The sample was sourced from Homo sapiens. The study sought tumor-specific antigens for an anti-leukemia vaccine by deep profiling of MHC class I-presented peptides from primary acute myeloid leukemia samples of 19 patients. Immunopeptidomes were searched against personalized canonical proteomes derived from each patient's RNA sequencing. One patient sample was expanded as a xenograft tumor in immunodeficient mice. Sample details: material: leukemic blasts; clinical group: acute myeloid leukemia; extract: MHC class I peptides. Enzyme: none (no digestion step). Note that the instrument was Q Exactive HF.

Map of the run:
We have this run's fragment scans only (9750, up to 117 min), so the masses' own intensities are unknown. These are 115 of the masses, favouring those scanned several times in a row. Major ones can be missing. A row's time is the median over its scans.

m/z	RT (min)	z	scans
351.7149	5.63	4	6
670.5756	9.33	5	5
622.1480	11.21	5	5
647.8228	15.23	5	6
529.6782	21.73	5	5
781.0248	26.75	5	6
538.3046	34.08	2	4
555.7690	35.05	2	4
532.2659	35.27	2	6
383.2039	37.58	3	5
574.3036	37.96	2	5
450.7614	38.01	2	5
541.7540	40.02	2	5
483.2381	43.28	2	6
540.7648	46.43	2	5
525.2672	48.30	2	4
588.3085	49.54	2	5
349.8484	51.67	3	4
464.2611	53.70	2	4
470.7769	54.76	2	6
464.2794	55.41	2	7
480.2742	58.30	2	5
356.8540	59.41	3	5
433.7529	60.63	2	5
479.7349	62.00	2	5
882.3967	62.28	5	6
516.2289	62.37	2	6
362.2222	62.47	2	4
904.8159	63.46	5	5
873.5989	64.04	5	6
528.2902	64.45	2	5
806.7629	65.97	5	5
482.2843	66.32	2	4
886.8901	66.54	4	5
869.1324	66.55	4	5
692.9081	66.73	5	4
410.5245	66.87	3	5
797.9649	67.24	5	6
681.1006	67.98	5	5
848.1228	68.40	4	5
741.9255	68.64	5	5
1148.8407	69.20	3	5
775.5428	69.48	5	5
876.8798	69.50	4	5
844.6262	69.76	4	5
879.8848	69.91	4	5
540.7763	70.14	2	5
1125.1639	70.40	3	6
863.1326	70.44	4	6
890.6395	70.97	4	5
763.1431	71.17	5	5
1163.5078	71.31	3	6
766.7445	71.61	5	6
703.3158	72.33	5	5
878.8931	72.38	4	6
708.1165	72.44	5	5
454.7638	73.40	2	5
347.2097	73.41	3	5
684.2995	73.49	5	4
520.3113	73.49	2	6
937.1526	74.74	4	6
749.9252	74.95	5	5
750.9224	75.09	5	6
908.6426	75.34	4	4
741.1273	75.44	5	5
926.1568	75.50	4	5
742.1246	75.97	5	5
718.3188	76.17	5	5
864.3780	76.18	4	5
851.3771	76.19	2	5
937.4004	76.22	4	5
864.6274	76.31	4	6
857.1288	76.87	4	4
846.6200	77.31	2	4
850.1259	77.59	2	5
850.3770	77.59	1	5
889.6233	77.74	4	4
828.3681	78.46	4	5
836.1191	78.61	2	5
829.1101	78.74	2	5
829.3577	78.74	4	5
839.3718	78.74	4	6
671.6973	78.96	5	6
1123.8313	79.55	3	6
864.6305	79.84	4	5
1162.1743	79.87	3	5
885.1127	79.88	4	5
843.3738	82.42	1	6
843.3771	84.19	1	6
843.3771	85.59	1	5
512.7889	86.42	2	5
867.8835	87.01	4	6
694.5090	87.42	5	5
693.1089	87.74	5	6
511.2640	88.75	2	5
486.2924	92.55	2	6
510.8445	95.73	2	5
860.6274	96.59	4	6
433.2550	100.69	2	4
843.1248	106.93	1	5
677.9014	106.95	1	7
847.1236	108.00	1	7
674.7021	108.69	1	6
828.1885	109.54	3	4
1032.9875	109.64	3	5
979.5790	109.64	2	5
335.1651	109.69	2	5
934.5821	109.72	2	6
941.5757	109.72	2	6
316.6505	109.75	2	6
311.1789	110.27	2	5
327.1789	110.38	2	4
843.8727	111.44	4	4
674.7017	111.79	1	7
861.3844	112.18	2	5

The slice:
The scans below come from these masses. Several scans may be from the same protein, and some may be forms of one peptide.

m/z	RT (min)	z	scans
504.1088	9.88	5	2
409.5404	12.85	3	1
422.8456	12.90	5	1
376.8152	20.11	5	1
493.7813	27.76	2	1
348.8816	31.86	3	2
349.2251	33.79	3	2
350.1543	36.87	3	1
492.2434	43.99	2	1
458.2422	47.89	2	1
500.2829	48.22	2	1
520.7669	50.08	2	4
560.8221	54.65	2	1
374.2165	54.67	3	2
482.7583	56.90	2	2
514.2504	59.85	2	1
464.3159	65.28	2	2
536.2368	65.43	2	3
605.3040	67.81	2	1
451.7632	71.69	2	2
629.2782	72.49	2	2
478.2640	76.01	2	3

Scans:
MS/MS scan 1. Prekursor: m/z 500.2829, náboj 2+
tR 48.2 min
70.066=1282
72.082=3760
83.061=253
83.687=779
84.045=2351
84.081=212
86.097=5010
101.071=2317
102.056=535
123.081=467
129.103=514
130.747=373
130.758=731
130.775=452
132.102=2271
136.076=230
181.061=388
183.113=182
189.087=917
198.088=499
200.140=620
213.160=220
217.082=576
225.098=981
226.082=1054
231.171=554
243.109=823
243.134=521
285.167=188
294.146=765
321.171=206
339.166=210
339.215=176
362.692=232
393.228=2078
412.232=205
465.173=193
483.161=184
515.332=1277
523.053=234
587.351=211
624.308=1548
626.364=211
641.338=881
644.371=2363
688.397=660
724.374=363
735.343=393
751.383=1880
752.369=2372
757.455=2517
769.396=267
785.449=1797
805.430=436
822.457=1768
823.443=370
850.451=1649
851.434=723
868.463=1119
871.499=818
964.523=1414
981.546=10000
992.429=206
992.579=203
Peak labels: imm(V) (72.082), imm(E-H2O) (84.045), imm(L/I) (86.097), a1 (101.071), imm(E) (102.056), y1 (132.102), y2-H2O (213.160), b2-H2O (225.098), b2-NH3 (226.082), y2 (231.171), b2 (243.109), internal-LE (243.134), internal-RQ (285.167), b5^2 (321.171), b3-NH3 (339.166), y4 (515.332), b5-NH3 (624.308), y5-H2O (626.364), b5 (641.338), y5 (644.371), b6-H2O (751.383), b6-NH3 (752.369), y6 (757.455), b6 (769.396), b7-H2O (850.451), b7-NH3 (851.434), b7 (868.463), y7 (871.499)
Assignment: QNLERQVL [confident]
Source protein: Genetic suppressor element 1 (GSE1, Q14687)

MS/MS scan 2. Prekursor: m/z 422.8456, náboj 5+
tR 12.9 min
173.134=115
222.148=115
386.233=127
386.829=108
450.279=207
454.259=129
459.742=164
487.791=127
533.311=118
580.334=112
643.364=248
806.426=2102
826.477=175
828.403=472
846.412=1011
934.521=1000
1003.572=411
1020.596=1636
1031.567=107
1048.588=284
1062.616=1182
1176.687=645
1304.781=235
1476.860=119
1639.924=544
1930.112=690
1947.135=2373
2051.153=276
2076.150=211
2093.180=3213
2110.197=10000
Peak labels: b3-NH3 (454.259), b7-NH3^2 (459.742), b9-NH3^2 (580.334), y6 (806.426), y7 (934.521), a8 (1020.596), b8-NH3 (1031.567), b8 (1048.588), y8 (1062.616), b9 (1176.687), b10 (1304.781), y13 (1639.924), prec (2110.197)
Assignment: RKWHRNGIKKPRSQRY [fairly confident]
Source protein: Large ribosomal subunit protein eL29 (RPL29, P47914)

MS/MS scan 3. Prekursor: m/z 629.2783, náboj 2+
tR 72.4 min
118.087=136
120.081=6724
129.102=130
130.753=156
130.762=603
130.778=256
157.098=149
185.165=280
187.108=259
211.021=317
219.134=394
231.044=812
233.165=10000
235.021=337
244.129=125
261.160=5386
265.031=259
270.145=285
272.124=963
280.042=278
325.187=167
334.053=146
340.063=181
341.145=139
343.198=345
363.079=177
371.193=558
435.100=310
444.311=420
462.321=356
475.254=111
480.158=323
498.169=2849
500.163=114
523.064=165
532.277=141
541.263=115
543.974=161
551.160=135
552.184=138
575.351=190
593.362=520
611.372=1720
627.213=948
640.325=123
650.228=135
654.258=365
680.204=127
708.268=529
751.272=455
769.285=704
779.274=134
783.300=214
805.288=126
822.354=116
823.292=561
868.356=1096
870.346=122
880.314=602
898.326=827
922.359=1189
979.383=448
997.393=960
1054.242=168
Peak labels: nothing assigned
Assignment: unknown

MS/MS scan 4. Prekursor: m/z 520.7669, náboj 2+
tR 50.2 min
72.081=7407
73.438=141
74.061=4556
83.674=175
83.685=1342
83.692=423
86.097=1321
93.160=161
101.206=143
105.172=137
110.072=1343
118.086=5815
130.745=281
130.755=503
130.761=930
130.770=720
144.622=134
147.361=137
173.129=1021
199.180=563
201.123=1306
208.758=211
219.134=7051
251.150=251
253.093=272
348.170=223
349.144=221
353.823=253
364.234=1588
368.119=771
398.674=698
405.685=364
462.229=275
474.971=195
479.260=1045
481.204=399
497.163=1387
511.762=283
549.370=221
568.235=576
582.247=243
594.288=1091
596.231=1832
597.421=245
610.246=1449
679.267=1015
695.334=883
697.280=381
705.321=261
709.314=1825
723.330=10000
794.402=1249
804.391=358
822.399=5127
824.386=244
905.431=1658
Peak labels: imm(V) (72.081), imm(T) (74.061), imm(L/I) (86.097), imm(H) (110.072), y1 (118.086), a2 (199.180), y2-H2O (201.123), y2 (219.134), internal-LH (251.150), internal-HD (253.093), b3 (364.234), internal-HDD (368.119), y7-H2O^2 (398.674), b8^2 (462.229), b4 (479.260), internal-LHDD (481.204), internal-HDDE (497.163), prec-H2O^2 (511.762), b5 (594.288), a6 (695.334), b6-H2O (705.321), b6 (723.330), a7 (794.402), b7-H2O (804.391), b7 (822.399), b8-H2O (905.431)
Assignment: ILHDDEVTV [confident]
Source protein: Large ribosomal subunit protein P1 (RPLP1, P05386)

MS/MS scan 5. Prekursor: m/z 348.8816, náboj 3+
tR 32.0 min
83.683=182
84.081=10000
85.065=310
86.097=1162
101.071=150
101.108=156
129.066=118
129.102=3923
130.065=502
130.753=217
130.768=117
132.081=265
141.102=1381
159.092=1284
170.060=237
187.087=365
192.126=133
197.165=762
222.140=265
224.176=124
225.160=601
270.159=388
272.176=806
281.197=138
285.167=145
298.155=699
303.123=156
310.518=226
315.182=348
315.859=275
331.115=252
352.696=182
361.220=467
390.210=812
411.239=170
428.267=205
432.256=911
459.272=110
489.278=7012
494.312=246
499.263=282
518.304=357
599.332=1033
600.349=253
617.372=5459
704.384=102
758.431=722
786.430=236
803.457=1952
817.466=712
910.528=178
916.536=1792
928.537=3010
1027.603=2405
Peak labels: imm(K-NH3) (84.081), imm(L/I) (86.097), internal-GA-CO (101.071), a1 (101.108), internal-GA (129.066), imm(W) (159.092), b2-H2O (224.176), b2-NH3 (225.160), internal-GAR (285.167), internal-WK (315.182), y3 (361.220), b3-NH3 (411.239), b3 (428.267), y4 (432.256), y5 (489.278), y6-NH3 (600.349), y6 (617.372), y7-NH3 (786.430), y7 (803.457), b8-NH3 (910.528), y8 (916.536)
Assignment: KLWKGARSV [confident]
Source protein: E3 ubiquitin-protein ligase UBR2 (UBR2, Q8IWV8)

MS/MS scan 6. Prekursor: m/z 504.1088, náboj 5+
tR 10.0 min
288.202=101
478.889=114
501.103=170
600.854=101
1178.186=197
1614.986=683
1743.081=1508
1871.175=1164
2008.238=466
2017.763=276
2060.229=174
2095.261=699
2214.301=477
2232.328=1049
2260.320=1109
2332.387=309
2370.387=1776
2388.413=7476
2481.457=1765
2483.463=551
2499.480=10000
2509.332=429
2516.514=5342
Peak labels: y13 (1614.986), y14 (1743.081), y15 (1871.175), y16 (2008.238), y17 (2095.261), y18-H2O (2214.301), y18 (2232.328), b20 (2370.387), y20 (2388.413), prec (2516.514)
Assignment: KGVHSHKKKKIRTSPTFRRPK [fairly confident]
Source protein: Large ribosomal subunit protein uL23 (RPL23A, P62750)

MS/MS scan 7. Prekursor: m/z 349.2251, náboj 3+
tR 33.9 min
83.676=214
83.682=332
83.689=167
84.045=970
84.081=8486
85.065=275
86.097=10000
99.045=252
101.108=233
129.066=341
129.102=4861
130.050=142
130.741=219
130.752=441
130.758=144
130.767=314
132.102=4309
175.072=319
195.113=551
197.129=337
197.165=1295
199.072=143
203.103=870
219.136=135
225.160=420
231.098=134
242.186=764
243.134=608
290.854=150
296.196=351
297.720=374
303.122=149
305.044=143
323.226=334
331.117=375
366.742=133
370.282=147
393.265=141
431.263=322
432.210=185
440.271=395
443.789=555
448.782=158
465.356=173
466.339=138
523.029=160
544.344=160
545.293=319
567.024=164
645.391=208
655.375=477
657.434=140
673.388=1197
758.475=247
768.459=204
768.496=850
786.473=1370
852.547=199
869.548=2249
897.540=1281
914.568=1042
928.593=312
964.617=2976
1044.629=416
Peak labels: imm(E-H2O) (84.045), imm(K-NH3) (84.081), imm(L/I) (86.097), a1 (101.108), y1 (132.102), internal-SS (175.072), b2-NH3 (225.160), b2 (242.186), y2-H2O (243.134), b5-NH3^2 (297.720), b3 (370.282), b7^2 (393.265), internal-KSSE (432.210), b8-H2O^2 (448.782), b4-H2O (465.356), b4-NH3 (466.339), y5-H2O (545.293), b7-NH3 (768.496), y7-H2O (786.473), b8-NH3 (897.540), b8 (914.568)
Assignment: KIKLKSSEL [confident]
Source protein: RNA-binding protein Raly (RALY, Q9UKM9)

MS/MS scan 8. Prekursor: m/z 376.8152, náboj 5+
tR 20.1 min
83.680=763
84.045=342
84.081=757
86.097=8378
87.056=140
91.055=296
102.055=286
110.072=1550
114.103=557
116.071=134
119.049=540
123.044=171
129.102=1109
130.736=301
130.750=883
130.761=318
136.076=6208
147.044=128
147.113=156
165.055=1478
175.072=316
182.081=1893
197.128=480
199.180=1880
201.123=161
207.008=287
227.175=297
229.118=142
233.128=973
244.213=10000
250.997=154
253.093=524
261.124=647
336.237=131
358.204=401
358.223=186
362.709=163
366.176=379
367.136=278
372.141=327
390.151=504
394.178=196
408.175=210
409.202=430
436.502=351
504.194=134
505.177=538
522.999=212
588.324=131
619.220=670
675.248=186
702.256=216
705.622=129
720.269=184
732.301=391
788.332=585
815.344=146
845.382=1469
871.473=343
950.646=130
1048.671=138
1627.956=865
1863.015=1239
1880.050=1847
Peak labels: nothing assigned
Assignment: none found

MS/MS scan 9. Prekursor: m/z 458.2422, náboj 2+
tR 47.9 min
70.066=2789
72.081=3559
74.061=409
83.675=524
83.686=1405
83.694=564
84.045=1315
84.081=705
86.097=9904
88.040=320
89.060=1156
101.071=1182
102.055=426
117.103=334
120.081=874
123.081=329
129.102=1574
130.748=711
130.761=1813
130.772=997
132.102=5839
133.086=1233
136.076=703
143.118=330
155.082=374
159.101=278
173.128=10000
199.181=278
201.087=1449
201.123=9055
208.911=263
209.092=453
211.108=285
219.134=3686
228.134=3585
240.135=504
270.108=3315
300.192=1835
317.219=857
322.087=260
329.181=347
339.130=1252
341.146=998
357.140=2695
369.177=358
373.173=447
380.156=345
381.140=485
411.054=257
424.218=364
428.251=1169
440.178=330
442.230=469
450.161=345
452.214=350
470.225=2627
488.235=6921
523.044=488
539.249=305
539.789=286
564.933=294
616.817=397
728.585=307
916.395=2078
Peak labels: imm(P) (70.066), imm(V) (72.081), a1 (74.061), imm(Q-NH3) (84.045), imm(L/I) (86.097), imm(D) (88.040), imm(Q) (101.071), y1 (132.102), internal-PG (155.082), a2 (173.128), b2 (201.123), y2 (219.134), internal-VQ (228.134), internal-PGD (270.108), b3 (300.192), internal-PGDS (357.140), y4-H2O (373.173), b4 (428.251), y5-H2O (470.225), y5 (488.235)
Assignment: TVVQPGDSL [confident]
Source protein: FERM domain-containing protein 8 (FRMD8, Q9BZ67)

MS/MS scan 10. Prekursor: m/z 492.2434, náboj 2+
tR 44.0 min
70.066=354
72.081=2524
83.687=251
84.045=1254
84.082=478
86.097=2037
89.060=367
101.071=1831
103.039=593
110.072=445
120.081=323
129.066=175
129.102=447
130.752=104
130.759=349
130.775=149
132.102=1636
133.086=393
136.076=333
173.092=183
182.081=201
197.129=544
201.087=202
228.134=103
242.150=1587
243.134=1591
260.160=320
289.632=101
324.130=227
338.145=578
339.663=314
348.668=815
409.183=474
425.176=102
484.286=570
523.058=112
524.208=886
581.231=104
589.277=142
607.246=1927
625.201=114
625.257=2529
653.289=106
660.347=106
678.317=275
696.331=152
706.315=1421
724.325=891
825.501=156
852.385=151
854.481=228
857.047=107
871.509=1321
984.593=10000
Peak labels: imm(V) (72.081), imm(E-H2O) (84.045), imm(L/I) (86.097), imm(Q) (101.071), imm(H) (110.072), y1 (132.102), a2 (173.092), b2 (201.087), internal-VQ (228.134), y2-H2O (242.150), y2-NH3 (243.134), y2 (260.160), internal-HAD (324.130), b3 (338.145), b4 (409.183), internal-HADT (425.176), b5 (524.208), b6-H2O (607.246), b6 (625.257), a7 (696.331), b7-H2O (706.315), b7 (724.325), b8 (852.385)
Assignment: AEHADTVQL [confident]
Source protein: Gamma-tubulin complex component 2 (TUBGCP2, Q9BSJ2)

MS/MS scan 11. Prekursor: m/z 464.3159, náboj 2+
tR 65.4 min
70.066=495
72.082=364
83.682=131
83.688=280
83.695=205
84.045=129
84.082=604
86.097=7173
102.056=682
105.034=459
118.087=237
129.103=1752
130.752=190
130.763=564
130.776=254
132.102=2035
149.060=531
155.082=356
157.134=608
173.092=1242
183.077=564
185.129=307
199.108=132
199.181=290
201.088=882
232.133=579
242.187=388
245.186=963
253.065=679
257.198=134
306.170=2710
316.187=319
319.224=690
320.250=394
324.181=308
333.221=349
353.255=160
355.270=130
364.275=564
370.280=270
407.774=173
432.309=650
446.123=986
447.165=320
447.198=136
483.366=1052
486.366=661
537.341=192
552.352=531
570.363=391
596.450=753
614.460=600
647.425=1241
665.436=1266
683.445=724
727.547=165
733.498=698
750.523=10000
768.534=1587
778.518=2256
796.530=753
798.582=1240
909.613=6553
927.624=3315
Peak labels: imm(E-H2O) (84.045), imm(K-NH3) (84.082), imm(L/I) (86.097), a1 (102.056), y1 (132.102), a2 (173.092), b2-H2O (183.077), b2 (201.088), y2 (245.186), b6-H2O^2 (333.221), internal-KLI (355.270), y6^2 (364.275), internal-LKK (370.280), internal-LKKL (483.366), y4 (486.366), b5-H2O (552.352), b5 (570.363), y5 (614.460), b6-H2O (665.436), b6 (683.445), y6 (727.547), a7 (768.534), b7-H2O (778.518), b7 (796.530), y7 (798.582), prec (927.624)
Assignment: EALKKLIL [fairly confident]
Source protein: DNA replication licensing factor MCM4 (MCM4, P33991) (or a close relative)

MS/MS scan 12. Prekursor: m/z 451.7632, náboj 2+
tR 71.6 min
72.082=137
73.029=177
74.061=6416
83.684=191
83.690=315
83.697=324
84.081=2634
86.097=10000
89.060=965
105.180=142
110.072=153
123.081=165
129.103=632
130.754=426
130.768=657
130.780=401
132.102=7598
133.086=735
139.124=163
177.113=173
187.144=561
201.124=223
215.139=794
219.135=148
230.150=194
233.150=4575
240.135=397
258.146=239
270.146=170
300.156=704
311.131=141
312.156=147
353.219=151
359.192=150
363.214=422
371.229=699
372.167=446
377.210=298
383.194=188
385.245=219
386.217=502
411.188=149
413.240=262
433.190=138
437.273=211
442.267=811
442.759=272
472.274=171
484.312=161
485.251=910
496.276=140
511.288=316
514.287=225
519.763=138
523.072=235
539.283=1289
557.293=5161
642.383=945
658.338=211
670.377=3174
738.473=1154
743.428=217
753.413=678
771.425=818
Peak labels: imm(T) (74.061), imm(K-NH3) (84.081), imm(L/I) (86.097), y1 (132.102), y2-H2O (215.139), a2 (230.150), y2 (233.150), b2-H2O (240.135), b2 (258.146), b5-H2O^2 (270.146), internal-LAD (300.156), b3-H2O (353.219), b3 (371.229), b7-H2O^2 (377.210), b7^2 (386.217), internal-LADI (413.240), b4 (442.267), prec-H2O^2 (442.759), y5-H2O (514.287), b5-H2O (539.283), b5 (557.293), a6 (642.383), b6 (670.377), a7 (743.428), b7-H2O (753.413), b7 (771.425)
Assignment: KELADITL [confident]
Source protein: Ubiquitin-conjugating enzyme E2 E1 (UBE2E1, P51965)

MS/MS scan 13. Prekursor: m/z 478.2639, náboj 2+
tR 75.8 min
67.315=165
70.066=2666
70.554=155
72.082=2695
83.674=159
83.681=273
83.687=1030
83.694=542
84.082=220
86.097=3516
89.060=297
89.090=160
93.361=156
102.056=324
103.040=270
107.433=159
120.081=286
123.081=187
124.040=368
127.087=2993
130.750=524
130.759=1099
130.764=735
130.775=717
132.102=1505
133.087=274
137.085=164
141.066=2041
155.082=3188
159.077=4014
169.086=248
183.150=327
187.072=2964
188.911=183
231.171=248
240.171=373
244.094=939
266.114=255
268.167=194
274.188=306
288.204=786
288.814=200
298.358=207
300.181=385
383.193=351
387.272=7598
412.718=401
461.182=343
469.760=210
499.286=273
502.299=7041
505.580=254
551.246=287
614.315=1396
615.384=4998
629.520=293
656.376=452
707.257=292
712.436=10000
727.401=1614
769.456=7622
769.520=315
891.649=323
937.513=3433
Peak labels: imm(P) (70.066), imm(V) (72.082), imm(L/I) (86.097), imm(E) (102.056), internal-GP-CO (127.087), y1 (132.102), internal-GP (155.082), a2 (159.077), b2 (187.072), b3 (244.094), internal-GPL (268.167), y2 (288.204), internal-GPLD (383.193), y3 (387.272), b8^2 (412.718), y4 (502.299), b6-H2O (551.246), y5 (615.384), y6 (712.436), y7 (769.456)
Assignment: GEGPLDVRL [confident]
Source protein: Leucine-rich repeat flightless-interacting protein 2 (LRRFIP2, Q9Y608)

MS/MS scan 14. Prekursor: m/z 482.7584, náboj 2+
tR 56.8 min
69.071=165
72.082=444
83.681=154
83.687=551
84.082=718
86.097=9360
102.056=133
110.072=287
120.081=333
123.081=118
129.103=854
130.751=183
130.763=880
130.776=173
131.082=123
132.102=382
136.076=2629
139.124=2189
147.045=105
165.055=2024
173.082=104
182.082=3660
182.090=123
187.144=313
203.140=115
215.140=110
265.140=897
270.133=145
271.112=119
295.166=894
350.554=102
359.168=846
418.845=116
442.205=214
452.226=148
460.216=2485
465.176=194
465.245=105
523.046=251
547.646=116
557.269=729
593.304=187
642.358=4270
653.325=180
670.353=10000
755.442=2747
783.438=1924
Peak labels: imm(L/I) (86.097), imm(Y) (136.076), y1 (182.082), b5-H2O^2 (270.133), y2 (295.166), b3 (359.168), b4-H2O (442.205), b4 (460.216), b5 (557.269), a6 (642.358), b6-NH3 (653.325), b6 (670.353), a7 (755.442), b7 (783.438)
Assignment: RSDTPLIY [confident]
Source protein: Isoleucine--tRNA ligase, cytoplasmic (IARS1, P41252)

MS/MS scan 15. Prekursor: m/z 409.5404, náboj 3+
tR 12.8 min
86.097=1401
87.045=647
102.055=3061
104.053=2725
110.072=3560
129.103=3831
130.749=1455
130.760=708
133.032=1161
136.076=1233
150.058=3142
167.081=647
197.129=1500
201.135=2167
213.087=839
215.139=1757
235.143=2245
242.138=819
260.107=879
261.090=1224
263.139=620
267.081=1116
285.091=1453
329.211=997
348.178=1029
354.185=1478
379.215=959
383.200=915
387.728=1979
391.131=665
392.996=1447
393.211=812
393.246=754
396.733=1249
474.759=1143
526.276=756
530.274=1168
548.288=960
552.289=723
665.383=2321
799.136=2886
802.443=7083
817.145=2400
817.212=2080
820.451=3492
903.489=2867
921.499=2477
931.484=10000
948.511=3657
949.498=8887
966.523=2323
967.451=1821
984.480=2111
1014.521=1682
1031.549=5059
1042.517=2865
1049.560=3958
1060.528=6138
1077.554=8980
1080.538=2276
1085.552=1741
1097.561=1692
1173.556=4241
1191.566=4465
Peak labels: imm(L/I) (86.097), a1 (102.055), imm(M) (104.053), imm(H) (110.072), y1 (150.058), a2 (215.139), y2-H2O (260.107), y2-NH3 (261.090), b8-H2O^2 (530.274), b5-H2O (665.383), b6-H2O (802.443), b6 (820.451), a7 (921.499), b7-H2O (931.484), b7 (949.498), y7-NH3 (967.451), y7 (984.480), a8 (1049.560), b8-NH3 (1060.528), b8 (1077.554), y8-NH3 (1080.538), y8 (1097.561)
Assignment: ELQRRHEQM [confident]
Source protein: Septin-7 (SEPTIN7, Q16181)

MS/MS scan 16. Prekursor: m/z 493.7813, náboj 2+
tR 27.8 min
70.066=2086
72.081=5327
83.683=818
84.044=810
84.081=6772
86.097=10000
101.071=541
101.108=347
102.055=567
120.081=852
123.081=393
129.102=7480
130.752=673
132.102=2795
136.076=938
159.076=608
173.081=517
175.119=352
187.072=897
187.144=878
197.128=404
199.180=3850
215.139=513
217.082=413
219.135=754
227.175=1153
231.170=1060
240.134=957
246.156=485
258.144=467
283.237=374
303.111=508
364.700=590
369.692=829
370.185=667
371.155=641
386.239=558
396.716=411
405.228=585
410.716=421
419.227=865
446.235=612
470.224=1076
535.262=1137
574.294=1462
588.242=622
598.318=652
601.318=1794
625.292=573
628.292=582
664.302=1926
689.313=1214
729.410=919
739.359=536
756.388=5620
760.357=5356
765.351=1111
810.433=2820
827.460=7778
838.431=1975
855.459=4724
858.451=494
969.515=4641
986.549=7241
Peak labels: imm(P) (70.066), imm(V) (72.081), imm(E-H2O) (84.044), imm(K-NH3) (84.081), imm(L/I) (86.097), a1 (101.108), imm(E) (102.055), y1 (132.102), y2 (231.170), b2-H2O (240.134), b2 (258.144), b7-H2O^2 (369.692), b7-NH3^2 (370.185), internal-PGSE (371.155), b3 (386.239), b8-H2O^2 (419.227), internal-PGSEV (470.224), y6 (601.318), y7 (729.410), b7-NH3 (739.359), b7 (756.388), a8 (827.460), b8-NH3 (838.431), b8 (855.459), y8 (858.451), prec (986.549)
Assignment: KEKPGSEVL [confident]
Source protein: Telomere-associated protein RIF1 (RIF1, Q5UIP0)

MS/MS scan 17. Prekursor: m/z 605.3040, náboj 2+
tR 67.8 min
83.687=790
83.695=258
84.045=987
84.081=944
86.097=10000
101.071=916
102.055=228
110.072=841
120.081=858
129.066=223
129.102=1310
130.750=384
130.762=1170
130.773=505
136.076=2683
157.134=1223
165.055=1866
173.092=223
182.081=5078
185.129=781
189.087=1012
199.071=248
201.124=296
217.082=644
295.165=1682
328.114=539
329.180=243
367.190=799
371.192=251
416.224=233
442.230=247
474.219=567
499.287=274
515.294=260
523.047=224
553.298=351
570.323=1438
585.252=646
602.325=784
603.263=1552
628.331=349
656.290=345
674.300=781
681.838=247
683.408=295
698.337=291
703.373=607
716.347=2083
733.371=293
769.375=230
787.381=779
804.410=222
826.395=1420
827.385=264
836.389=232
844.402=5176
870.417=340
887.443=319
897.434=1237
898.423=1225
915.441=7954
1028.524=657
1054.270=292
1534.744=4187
Peak labels: imm(E-H2O) (84.045), imm(K-NH3) (84.081), imm(L/I) (86.097), imm(Q) (101.071), imm(E) (102.055), imm(Y) (136.076), internal-AL-CO (157.134), y1 (182.081), internal-AL (185.129), a2 (189.087), b2-H2O (199.071), b2 (217.082), y2 (295.165), b3-H2O (328.114), internal-ELQ (371.192), internal-ELQA (442.230), b4 (474.219), internal-KELQ (499.287), b5-H2O (585.252), b5 (603.263), b6-H2O (698.337), b6 (716.347), b7-H2O (826.395), b7-NH3 (827.385), b7 (844.402), a8 (887.443), b8-H2O (897.434), b8-NH3 (898.423), b8 (915.441), b9 (1028.524)
Assignment: DTEKELQALY [confident]
Source protein: Eukaryotic translation initiation factor 4 gamma 3 (EIF4G3, O43432)

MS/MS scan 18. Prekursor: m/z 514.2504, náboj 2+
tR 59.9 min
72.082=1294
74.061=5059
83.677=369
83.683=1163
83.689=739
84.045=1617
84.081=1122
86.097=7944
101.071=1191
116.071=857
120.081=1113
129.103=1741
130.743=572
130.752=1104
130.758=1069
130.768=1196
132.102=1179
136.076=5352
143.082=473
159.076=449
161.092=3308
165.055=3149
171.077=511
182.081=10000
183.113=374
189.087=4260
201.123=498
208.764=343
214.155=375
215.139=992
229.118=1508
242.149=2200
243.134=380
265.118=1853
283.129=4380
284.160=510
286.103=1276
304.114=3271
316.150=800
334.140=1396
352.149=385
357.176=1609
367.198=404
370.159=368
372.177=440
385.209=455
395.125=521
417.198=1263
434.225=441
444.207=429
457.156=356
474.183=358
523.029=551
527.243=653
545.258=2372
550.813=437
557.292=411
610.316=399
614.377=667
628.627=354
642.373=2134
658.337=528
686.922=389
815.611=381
Peak labels: a1 (74.061), imm(Q-NH3) (84.045), imm(L/I) (86.097), imm(Q) (101.071), imm(Y) (136.076), a2 (161.092), b2-H2O (171.077), y1 (182.081), internal-LS-H2O (183.113), b2 (189.087), internal-LS (201.123), internal-LQ-CO (214.155), internal-DL (229.118), internal-LQ (242.149), y2-H2O (265.118), y2 (283.129), b3-H2O (286.103), b3 (304.114), internal-SDL (316.150), y3-H2O (352.149), internal-DLQ (357.176), y3 (370.159), b4 (417.198), internal-SDLQ (444.207), b5-H2O (527.243), b5 (545.258), b6 (658.337)
Assignment: TSDLQLSTY [confident]
Source protein: V-type proton ATPase subunit S1 (ATP6AP1, Q15904)

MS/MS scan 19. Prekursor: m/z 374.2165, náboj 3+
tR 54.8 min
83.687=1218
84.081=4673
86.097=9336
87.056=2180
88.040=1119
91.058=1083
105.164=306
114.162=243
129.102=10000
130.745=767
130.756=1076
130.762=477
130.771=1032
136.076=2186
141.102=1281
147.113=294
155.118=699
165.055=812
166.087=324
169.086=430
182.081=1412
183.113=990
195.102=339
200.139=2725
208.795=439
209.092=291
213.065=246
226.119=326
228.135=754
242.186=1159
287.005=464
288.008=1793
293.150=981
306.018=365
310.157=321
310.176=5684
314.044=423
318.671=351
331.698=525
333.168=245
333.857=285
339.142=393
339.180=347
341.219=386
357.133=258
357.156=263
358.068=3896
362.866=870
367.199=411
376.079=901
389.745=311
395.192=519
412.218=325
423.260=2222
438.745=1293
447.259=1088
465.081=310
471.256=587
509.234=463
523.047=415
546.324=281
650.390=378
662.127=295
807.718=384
Peak labels: imm(K-NH3) (84.081), imm(L/I) (86.097), a1 (87.056), imm(D) (88.040), imm(Y) (136.076), y1 (182.081), a2 (200.139), b2 (228.135), internal-IK (242.186), b5^2 (293.150), y2 (310.176), internal-NLI (341.219), y6^2 (389.745), y3 (423.260), y7-NH3^2 (438.745), y7^2 (447.259), b4 (471.256), y5 (650.390)
Assignment: NLDKNLIKY [confident]
Source protein: Receptor-type tyrosine-protein phosphatase C (PTPRC, P08575)

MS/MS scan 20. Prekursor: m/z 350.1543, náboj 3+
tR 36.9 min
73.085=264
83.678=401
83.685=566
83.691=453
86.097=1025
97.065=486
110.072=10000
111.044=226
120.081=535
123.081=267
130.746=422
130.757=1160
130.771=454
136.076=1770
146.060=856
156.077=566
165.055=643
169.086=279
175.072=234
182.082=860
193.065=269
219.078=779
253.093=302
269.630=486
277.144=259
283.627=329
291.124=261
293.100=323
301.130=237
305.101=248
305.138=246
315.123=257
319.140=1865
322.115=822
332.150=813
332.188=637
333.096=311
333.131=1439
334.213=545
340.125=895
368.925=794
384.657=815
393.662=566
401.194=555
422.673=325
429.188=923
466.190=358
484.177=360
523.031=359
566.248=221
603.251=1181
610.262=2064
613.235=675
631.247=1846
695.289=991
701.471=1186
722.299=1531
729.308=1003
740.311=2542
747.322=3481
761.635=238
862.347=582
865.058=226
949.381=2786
Peak labels: imm(H) (110.072), imm(F) (120.081), imm(Y) (136.076), y1 (182.082), internal-DH (253.093), y2-H2O (301.130), y2 (319.140), internal-SDH-H2O (322.115), internal-SDH (340.125), y7-H2O^2 (422.673), internal-HSGF (429.188), y8-H2O^2 (466.190), y5 (610.262), y6-H2O (729.308), y6 (747.322), y7 (862.347), y8 (949.381)
Assignment: VSDHSGFHY [confident]
Source protein: Protein prenyltransferase alpha subunit repeat-containing protein 1 (PTAR1, Q7Z6K3)

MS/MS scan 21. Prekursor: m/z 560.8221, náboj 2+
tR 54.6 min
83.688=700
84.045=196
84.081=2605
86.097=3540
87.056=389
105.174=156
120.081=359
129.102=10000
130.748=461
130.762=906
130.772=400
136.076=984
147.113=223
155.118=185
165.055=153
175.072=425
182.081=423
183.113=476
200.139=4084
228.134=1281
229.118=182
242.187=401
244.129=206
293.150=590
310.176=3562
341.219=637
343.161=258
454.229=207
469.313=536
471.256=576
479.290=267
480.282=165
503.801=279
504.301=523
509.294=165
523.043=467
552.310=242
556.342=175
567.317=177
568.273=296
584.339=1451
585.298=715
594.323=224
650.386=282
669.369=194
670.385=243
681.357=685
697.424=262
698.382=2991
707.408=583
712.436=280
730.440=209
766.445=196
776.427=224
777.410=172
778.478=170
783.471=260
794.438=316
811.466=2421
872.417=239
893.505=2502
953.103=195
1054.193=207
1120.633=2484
Same neutral mass as scan 19, at another charge and at about the same time. Shared peaks include scan 19's b2, b4, b5^2, y1, y2 and y5.
Peak labels: imm(K-NH3) (84.081), imm(L/I) (86.097), a1 (87.056), imm(Y) (136.076), y1 (182.081), a2 (200.139), b2 (228.134), internal-LD (229.118), internal-IK (242.187), internal-DK (244.129), b5^2 (293.150), y2 (310.176), internal-NLI (341.219), b3 (343.161), b4-NH3 (454.229), internal-KNLI (469.313), b4 (471.256), y8^2 (503.801), prec-NH3^2 (552.310), b5-NH3 (568.273), b5 (585.298), y5 (650.386), a6 (670.385), b6-NH3 (681.357), b6 (698.382), y6 (778.478), a7 (783.471), b7-NH3 (794.438), b7 (811.466), y7 (893.505), prec (1120.633)
Assignment: NLDKNLIKY [confident]
Source protein: Receptor-type tyrosine-protein phosphatase C (PTPRC, P08575)

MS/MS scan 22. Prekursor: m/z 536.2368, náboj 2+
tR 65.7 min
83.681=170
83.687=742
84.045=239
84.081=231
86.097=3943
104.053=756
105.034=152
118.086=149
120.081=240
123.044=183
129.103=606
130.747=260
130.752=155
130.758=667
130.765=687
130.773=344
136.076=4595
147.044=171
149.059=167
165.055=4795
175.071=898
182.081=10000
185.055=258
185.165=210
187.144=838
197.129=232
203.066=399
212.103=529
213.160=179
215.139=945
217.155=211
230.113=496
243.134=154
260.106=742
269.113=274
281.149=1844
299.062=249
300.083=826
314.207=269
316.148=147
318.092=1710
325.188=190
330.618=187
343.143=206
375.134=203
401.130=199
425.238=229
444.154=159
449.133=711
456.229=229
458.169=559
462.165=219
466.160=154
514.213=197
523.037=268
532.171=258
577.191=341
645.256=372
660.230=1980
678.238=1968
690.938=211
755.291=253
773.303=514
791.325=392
Peak labels: imm(Q-NH3) (84.045), imm(L/I) (86.097), imm(M) (104.053), imm(Y) (136.076), a2 (175.071), y1 (182.081), b2-H2O (185.055), internal-LV-CO (185.165), internal-TL-CO (187.144), internal-TL-H2O (197.129), b2 (203.066), internal-QT-H2O (212.103), internal-LV (213.160), internal-TL (215.139), internal-QT (230.113), internal-MQ (260.106), y2 (281.149), b3-H2O (300.083), internal-TLV (314.207), b3 (318.092), internal-DMQ (375.134), b4 (449.133), internal-SDMQ (462.165), b5 (577.191), b6-H2O (660.230), b6 (678.238), b7 (791.325)
Assignment: DSDMQTLVY [confident]
Source protein: Vacuolar protein sorting-associated protein 51 homolog (VPS51, Q9UID3)

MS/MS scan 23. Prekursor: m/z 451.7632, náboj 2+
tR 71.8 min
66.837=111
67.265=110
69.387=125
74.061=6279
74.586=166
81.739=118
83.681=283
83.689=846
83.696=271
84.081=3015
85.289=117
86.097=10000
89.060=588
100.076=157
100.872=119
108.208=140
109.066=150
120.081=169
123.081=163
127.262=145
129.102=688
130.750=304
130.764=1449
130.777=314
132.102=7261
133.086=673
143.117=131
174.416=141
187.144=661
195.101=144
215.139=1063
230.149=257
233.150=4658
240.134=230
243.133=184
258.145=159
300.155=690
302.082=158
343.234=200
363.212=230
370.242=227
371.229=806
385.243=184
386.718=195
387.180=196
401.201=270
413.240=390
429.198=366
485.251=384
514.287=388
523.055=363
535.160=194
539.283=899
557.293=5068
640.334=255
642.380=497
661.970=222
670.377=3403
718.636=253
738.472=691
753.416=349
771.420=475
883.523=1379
Same precursor as scan 12 and at about the same time. Shared peaks include scan 12's b2, b3, b5, b6, b7, y1 and y2.
Peak labels: imm(T) (74.061), imm(K-NH3) (84.081), imm(L/I) (86.097), y1 (132.102), y2-H2O (215.139), a2 (230.149), y2 (233.150), b2-H2O (240.134), internal-EL (243.133), b2 (258.145), internal-LAD (300.155), a3 (343.234), b3 (371.229), internal-ADIT (401.201), internal-LADI (413.240), internal-ELAD (429.198), y5-H2O (514.287), b5-H2O (539.283), b5 (557.293), a6 (642.380), b6 (670.377), b7-H2O (753.416), b7 (771.420)
Assignment: KELADITL [confident]
Source protein: Ubiquitin-conjugating enzyme E2 E1 (UBE2E1, P51965)

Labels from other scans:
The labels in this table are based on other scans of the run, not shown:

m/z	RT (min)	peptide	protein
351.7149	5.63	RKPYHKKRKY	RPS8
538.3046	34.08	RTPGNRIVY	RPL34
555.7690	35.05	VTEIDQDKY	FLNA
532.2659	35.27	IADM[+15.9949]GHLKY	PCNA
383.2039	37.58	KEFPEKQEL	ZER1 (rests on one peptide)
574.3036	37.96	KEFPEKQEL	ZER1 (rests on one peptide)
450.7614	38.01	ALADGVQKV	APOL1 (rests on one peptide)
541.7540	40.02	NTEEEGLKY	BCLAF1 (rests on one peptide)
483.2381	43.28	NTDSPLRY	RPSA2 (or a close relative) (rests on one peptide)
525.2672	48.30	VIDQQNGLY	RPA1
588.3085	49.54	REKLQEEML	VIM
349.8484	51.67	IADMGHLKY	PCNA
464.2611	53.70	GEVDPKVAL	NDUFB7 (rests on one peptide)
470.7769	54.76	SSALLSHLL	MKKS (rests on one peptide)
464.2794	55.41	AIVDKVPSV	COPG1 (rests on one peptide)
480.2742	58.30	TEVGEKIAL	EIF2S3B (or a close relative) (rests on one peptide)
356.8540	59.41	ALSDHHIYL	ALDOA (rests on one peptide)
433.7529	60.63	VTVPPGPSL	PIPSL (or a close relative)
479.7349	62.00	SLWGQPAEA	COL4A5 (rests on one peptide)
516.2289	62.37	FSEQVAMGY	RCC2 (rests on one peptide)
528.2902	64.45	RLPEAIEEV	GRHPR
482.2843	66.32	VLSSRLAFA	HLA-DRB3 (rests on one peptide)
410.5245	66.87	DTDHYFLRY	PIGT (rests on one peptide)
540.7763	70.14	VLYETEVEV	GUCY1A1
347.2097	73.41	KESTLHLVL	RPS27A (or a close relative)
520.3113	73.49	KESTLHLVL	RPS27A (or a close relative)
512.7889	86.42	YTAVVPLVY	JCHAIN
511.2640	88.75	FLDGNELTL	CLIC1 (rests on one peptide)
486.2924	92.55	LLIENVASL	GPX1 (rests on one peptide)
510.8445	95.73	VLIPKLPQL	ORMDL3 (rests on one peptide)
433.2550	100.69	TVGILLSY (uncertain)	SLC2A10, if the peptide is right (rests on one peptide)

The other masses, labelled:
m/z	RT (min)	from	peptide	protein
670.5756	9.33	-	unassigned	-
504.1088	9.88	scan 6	KGVHSHKKKKIRTSPTFRRPK	RPL23A
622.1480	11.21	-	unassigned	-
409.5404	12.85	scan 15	ELQRRHEQM	SEPTIN7
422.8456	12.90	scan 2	RKWHRNGIKKPRSQRY	RPL29
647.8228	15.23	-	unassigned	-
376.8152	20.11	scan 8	unassigned	-
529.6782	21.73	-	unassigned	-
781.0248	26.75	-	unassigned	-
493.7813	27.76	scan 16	KEKPGSEVL	RIF1
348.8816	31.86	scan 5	KLWKGARSV	UBR2
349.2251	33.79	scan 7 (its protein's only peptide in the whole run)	KIKLKSSEL	RALY (rests on one peptide)
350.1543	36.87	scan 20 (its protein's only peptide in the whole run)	VSDHSGFHY	PTAR1 (rests on one peptide)
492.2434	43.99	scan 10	AEHADTVQL	TUBGCP2
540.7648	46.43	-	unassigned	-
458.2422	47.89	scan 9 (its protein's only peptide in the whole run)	TVVQPGDSL	FRMD8 (rests on one peptide)
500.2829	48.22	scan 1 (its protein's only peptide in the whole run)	QNLERQVL	GSE1 (rests on one peptide)
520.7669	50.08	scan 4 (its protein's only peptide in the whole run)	ILHDDEVTV	RPLP1 (rests on one peptide)
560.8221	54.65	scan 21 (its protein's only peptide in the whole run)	NLDKNLIKY	PTPRC (rests on one peptide)
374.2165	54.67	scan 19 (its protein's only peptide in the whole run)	NLDKNLIKY	PTPRC (rests on one peptide)
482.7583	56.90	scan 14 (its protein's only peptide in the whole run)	RSDTPLIY	IARS1 (rests on one peptide)
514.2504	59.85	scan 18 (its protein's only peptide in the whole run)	TSDLQLSTY	ATP6AP1 (rests on one peptide)
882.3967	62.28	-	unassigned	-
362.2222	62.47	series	likely a PEG-type polymer or detergent, one of a series 44.026 Da apart in neutral mass	-
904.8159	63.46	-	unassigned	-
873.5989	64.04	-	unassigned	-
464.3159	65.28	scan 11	EALKKLIL	MCM4 (or a close relative)
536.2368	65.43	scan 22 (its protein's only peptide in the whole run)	DSDMQTLVY	VPS51 (rests on one peptide)
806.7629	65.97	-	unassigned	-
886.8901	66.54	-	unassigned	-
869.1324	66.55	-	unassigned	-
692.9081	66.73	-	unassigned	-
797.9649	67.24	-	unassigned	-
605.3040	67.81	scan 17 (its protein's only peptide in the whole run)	DTEKELQALY	EIF4G3 (rests on one peptide)
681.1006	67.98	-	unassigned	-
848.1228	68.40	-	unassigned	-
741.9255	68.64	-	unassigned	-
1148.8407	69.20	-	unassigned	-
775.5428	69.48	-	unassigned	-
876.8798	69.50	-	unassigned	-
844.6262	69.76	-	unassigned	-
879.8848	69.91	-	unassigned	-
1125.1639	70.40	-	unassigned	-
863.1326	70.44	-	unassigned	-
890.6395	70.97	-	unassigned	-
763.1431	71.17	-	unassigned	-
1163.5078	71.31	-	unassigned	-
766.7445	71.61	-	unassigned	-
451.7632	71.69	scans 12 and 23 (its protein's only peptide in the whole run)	KELADITL	UBE2E1 (rests on one peptide)
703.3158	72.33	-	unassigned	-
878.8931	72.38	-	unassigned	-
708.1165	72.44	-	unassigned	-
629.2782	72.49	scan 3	unassigned	-
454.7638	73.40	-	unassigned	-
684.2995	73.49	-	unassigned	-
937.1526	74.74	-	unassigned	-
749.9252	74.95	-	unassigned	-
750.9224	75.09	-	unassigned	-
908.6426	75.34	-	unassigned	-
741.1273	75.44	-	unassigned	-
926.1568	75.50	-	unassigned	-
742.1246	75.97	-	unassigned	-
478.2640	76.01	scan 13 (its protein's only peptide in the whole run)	GEGPLDVRL	LRRFIP2 (rests on one peptide)
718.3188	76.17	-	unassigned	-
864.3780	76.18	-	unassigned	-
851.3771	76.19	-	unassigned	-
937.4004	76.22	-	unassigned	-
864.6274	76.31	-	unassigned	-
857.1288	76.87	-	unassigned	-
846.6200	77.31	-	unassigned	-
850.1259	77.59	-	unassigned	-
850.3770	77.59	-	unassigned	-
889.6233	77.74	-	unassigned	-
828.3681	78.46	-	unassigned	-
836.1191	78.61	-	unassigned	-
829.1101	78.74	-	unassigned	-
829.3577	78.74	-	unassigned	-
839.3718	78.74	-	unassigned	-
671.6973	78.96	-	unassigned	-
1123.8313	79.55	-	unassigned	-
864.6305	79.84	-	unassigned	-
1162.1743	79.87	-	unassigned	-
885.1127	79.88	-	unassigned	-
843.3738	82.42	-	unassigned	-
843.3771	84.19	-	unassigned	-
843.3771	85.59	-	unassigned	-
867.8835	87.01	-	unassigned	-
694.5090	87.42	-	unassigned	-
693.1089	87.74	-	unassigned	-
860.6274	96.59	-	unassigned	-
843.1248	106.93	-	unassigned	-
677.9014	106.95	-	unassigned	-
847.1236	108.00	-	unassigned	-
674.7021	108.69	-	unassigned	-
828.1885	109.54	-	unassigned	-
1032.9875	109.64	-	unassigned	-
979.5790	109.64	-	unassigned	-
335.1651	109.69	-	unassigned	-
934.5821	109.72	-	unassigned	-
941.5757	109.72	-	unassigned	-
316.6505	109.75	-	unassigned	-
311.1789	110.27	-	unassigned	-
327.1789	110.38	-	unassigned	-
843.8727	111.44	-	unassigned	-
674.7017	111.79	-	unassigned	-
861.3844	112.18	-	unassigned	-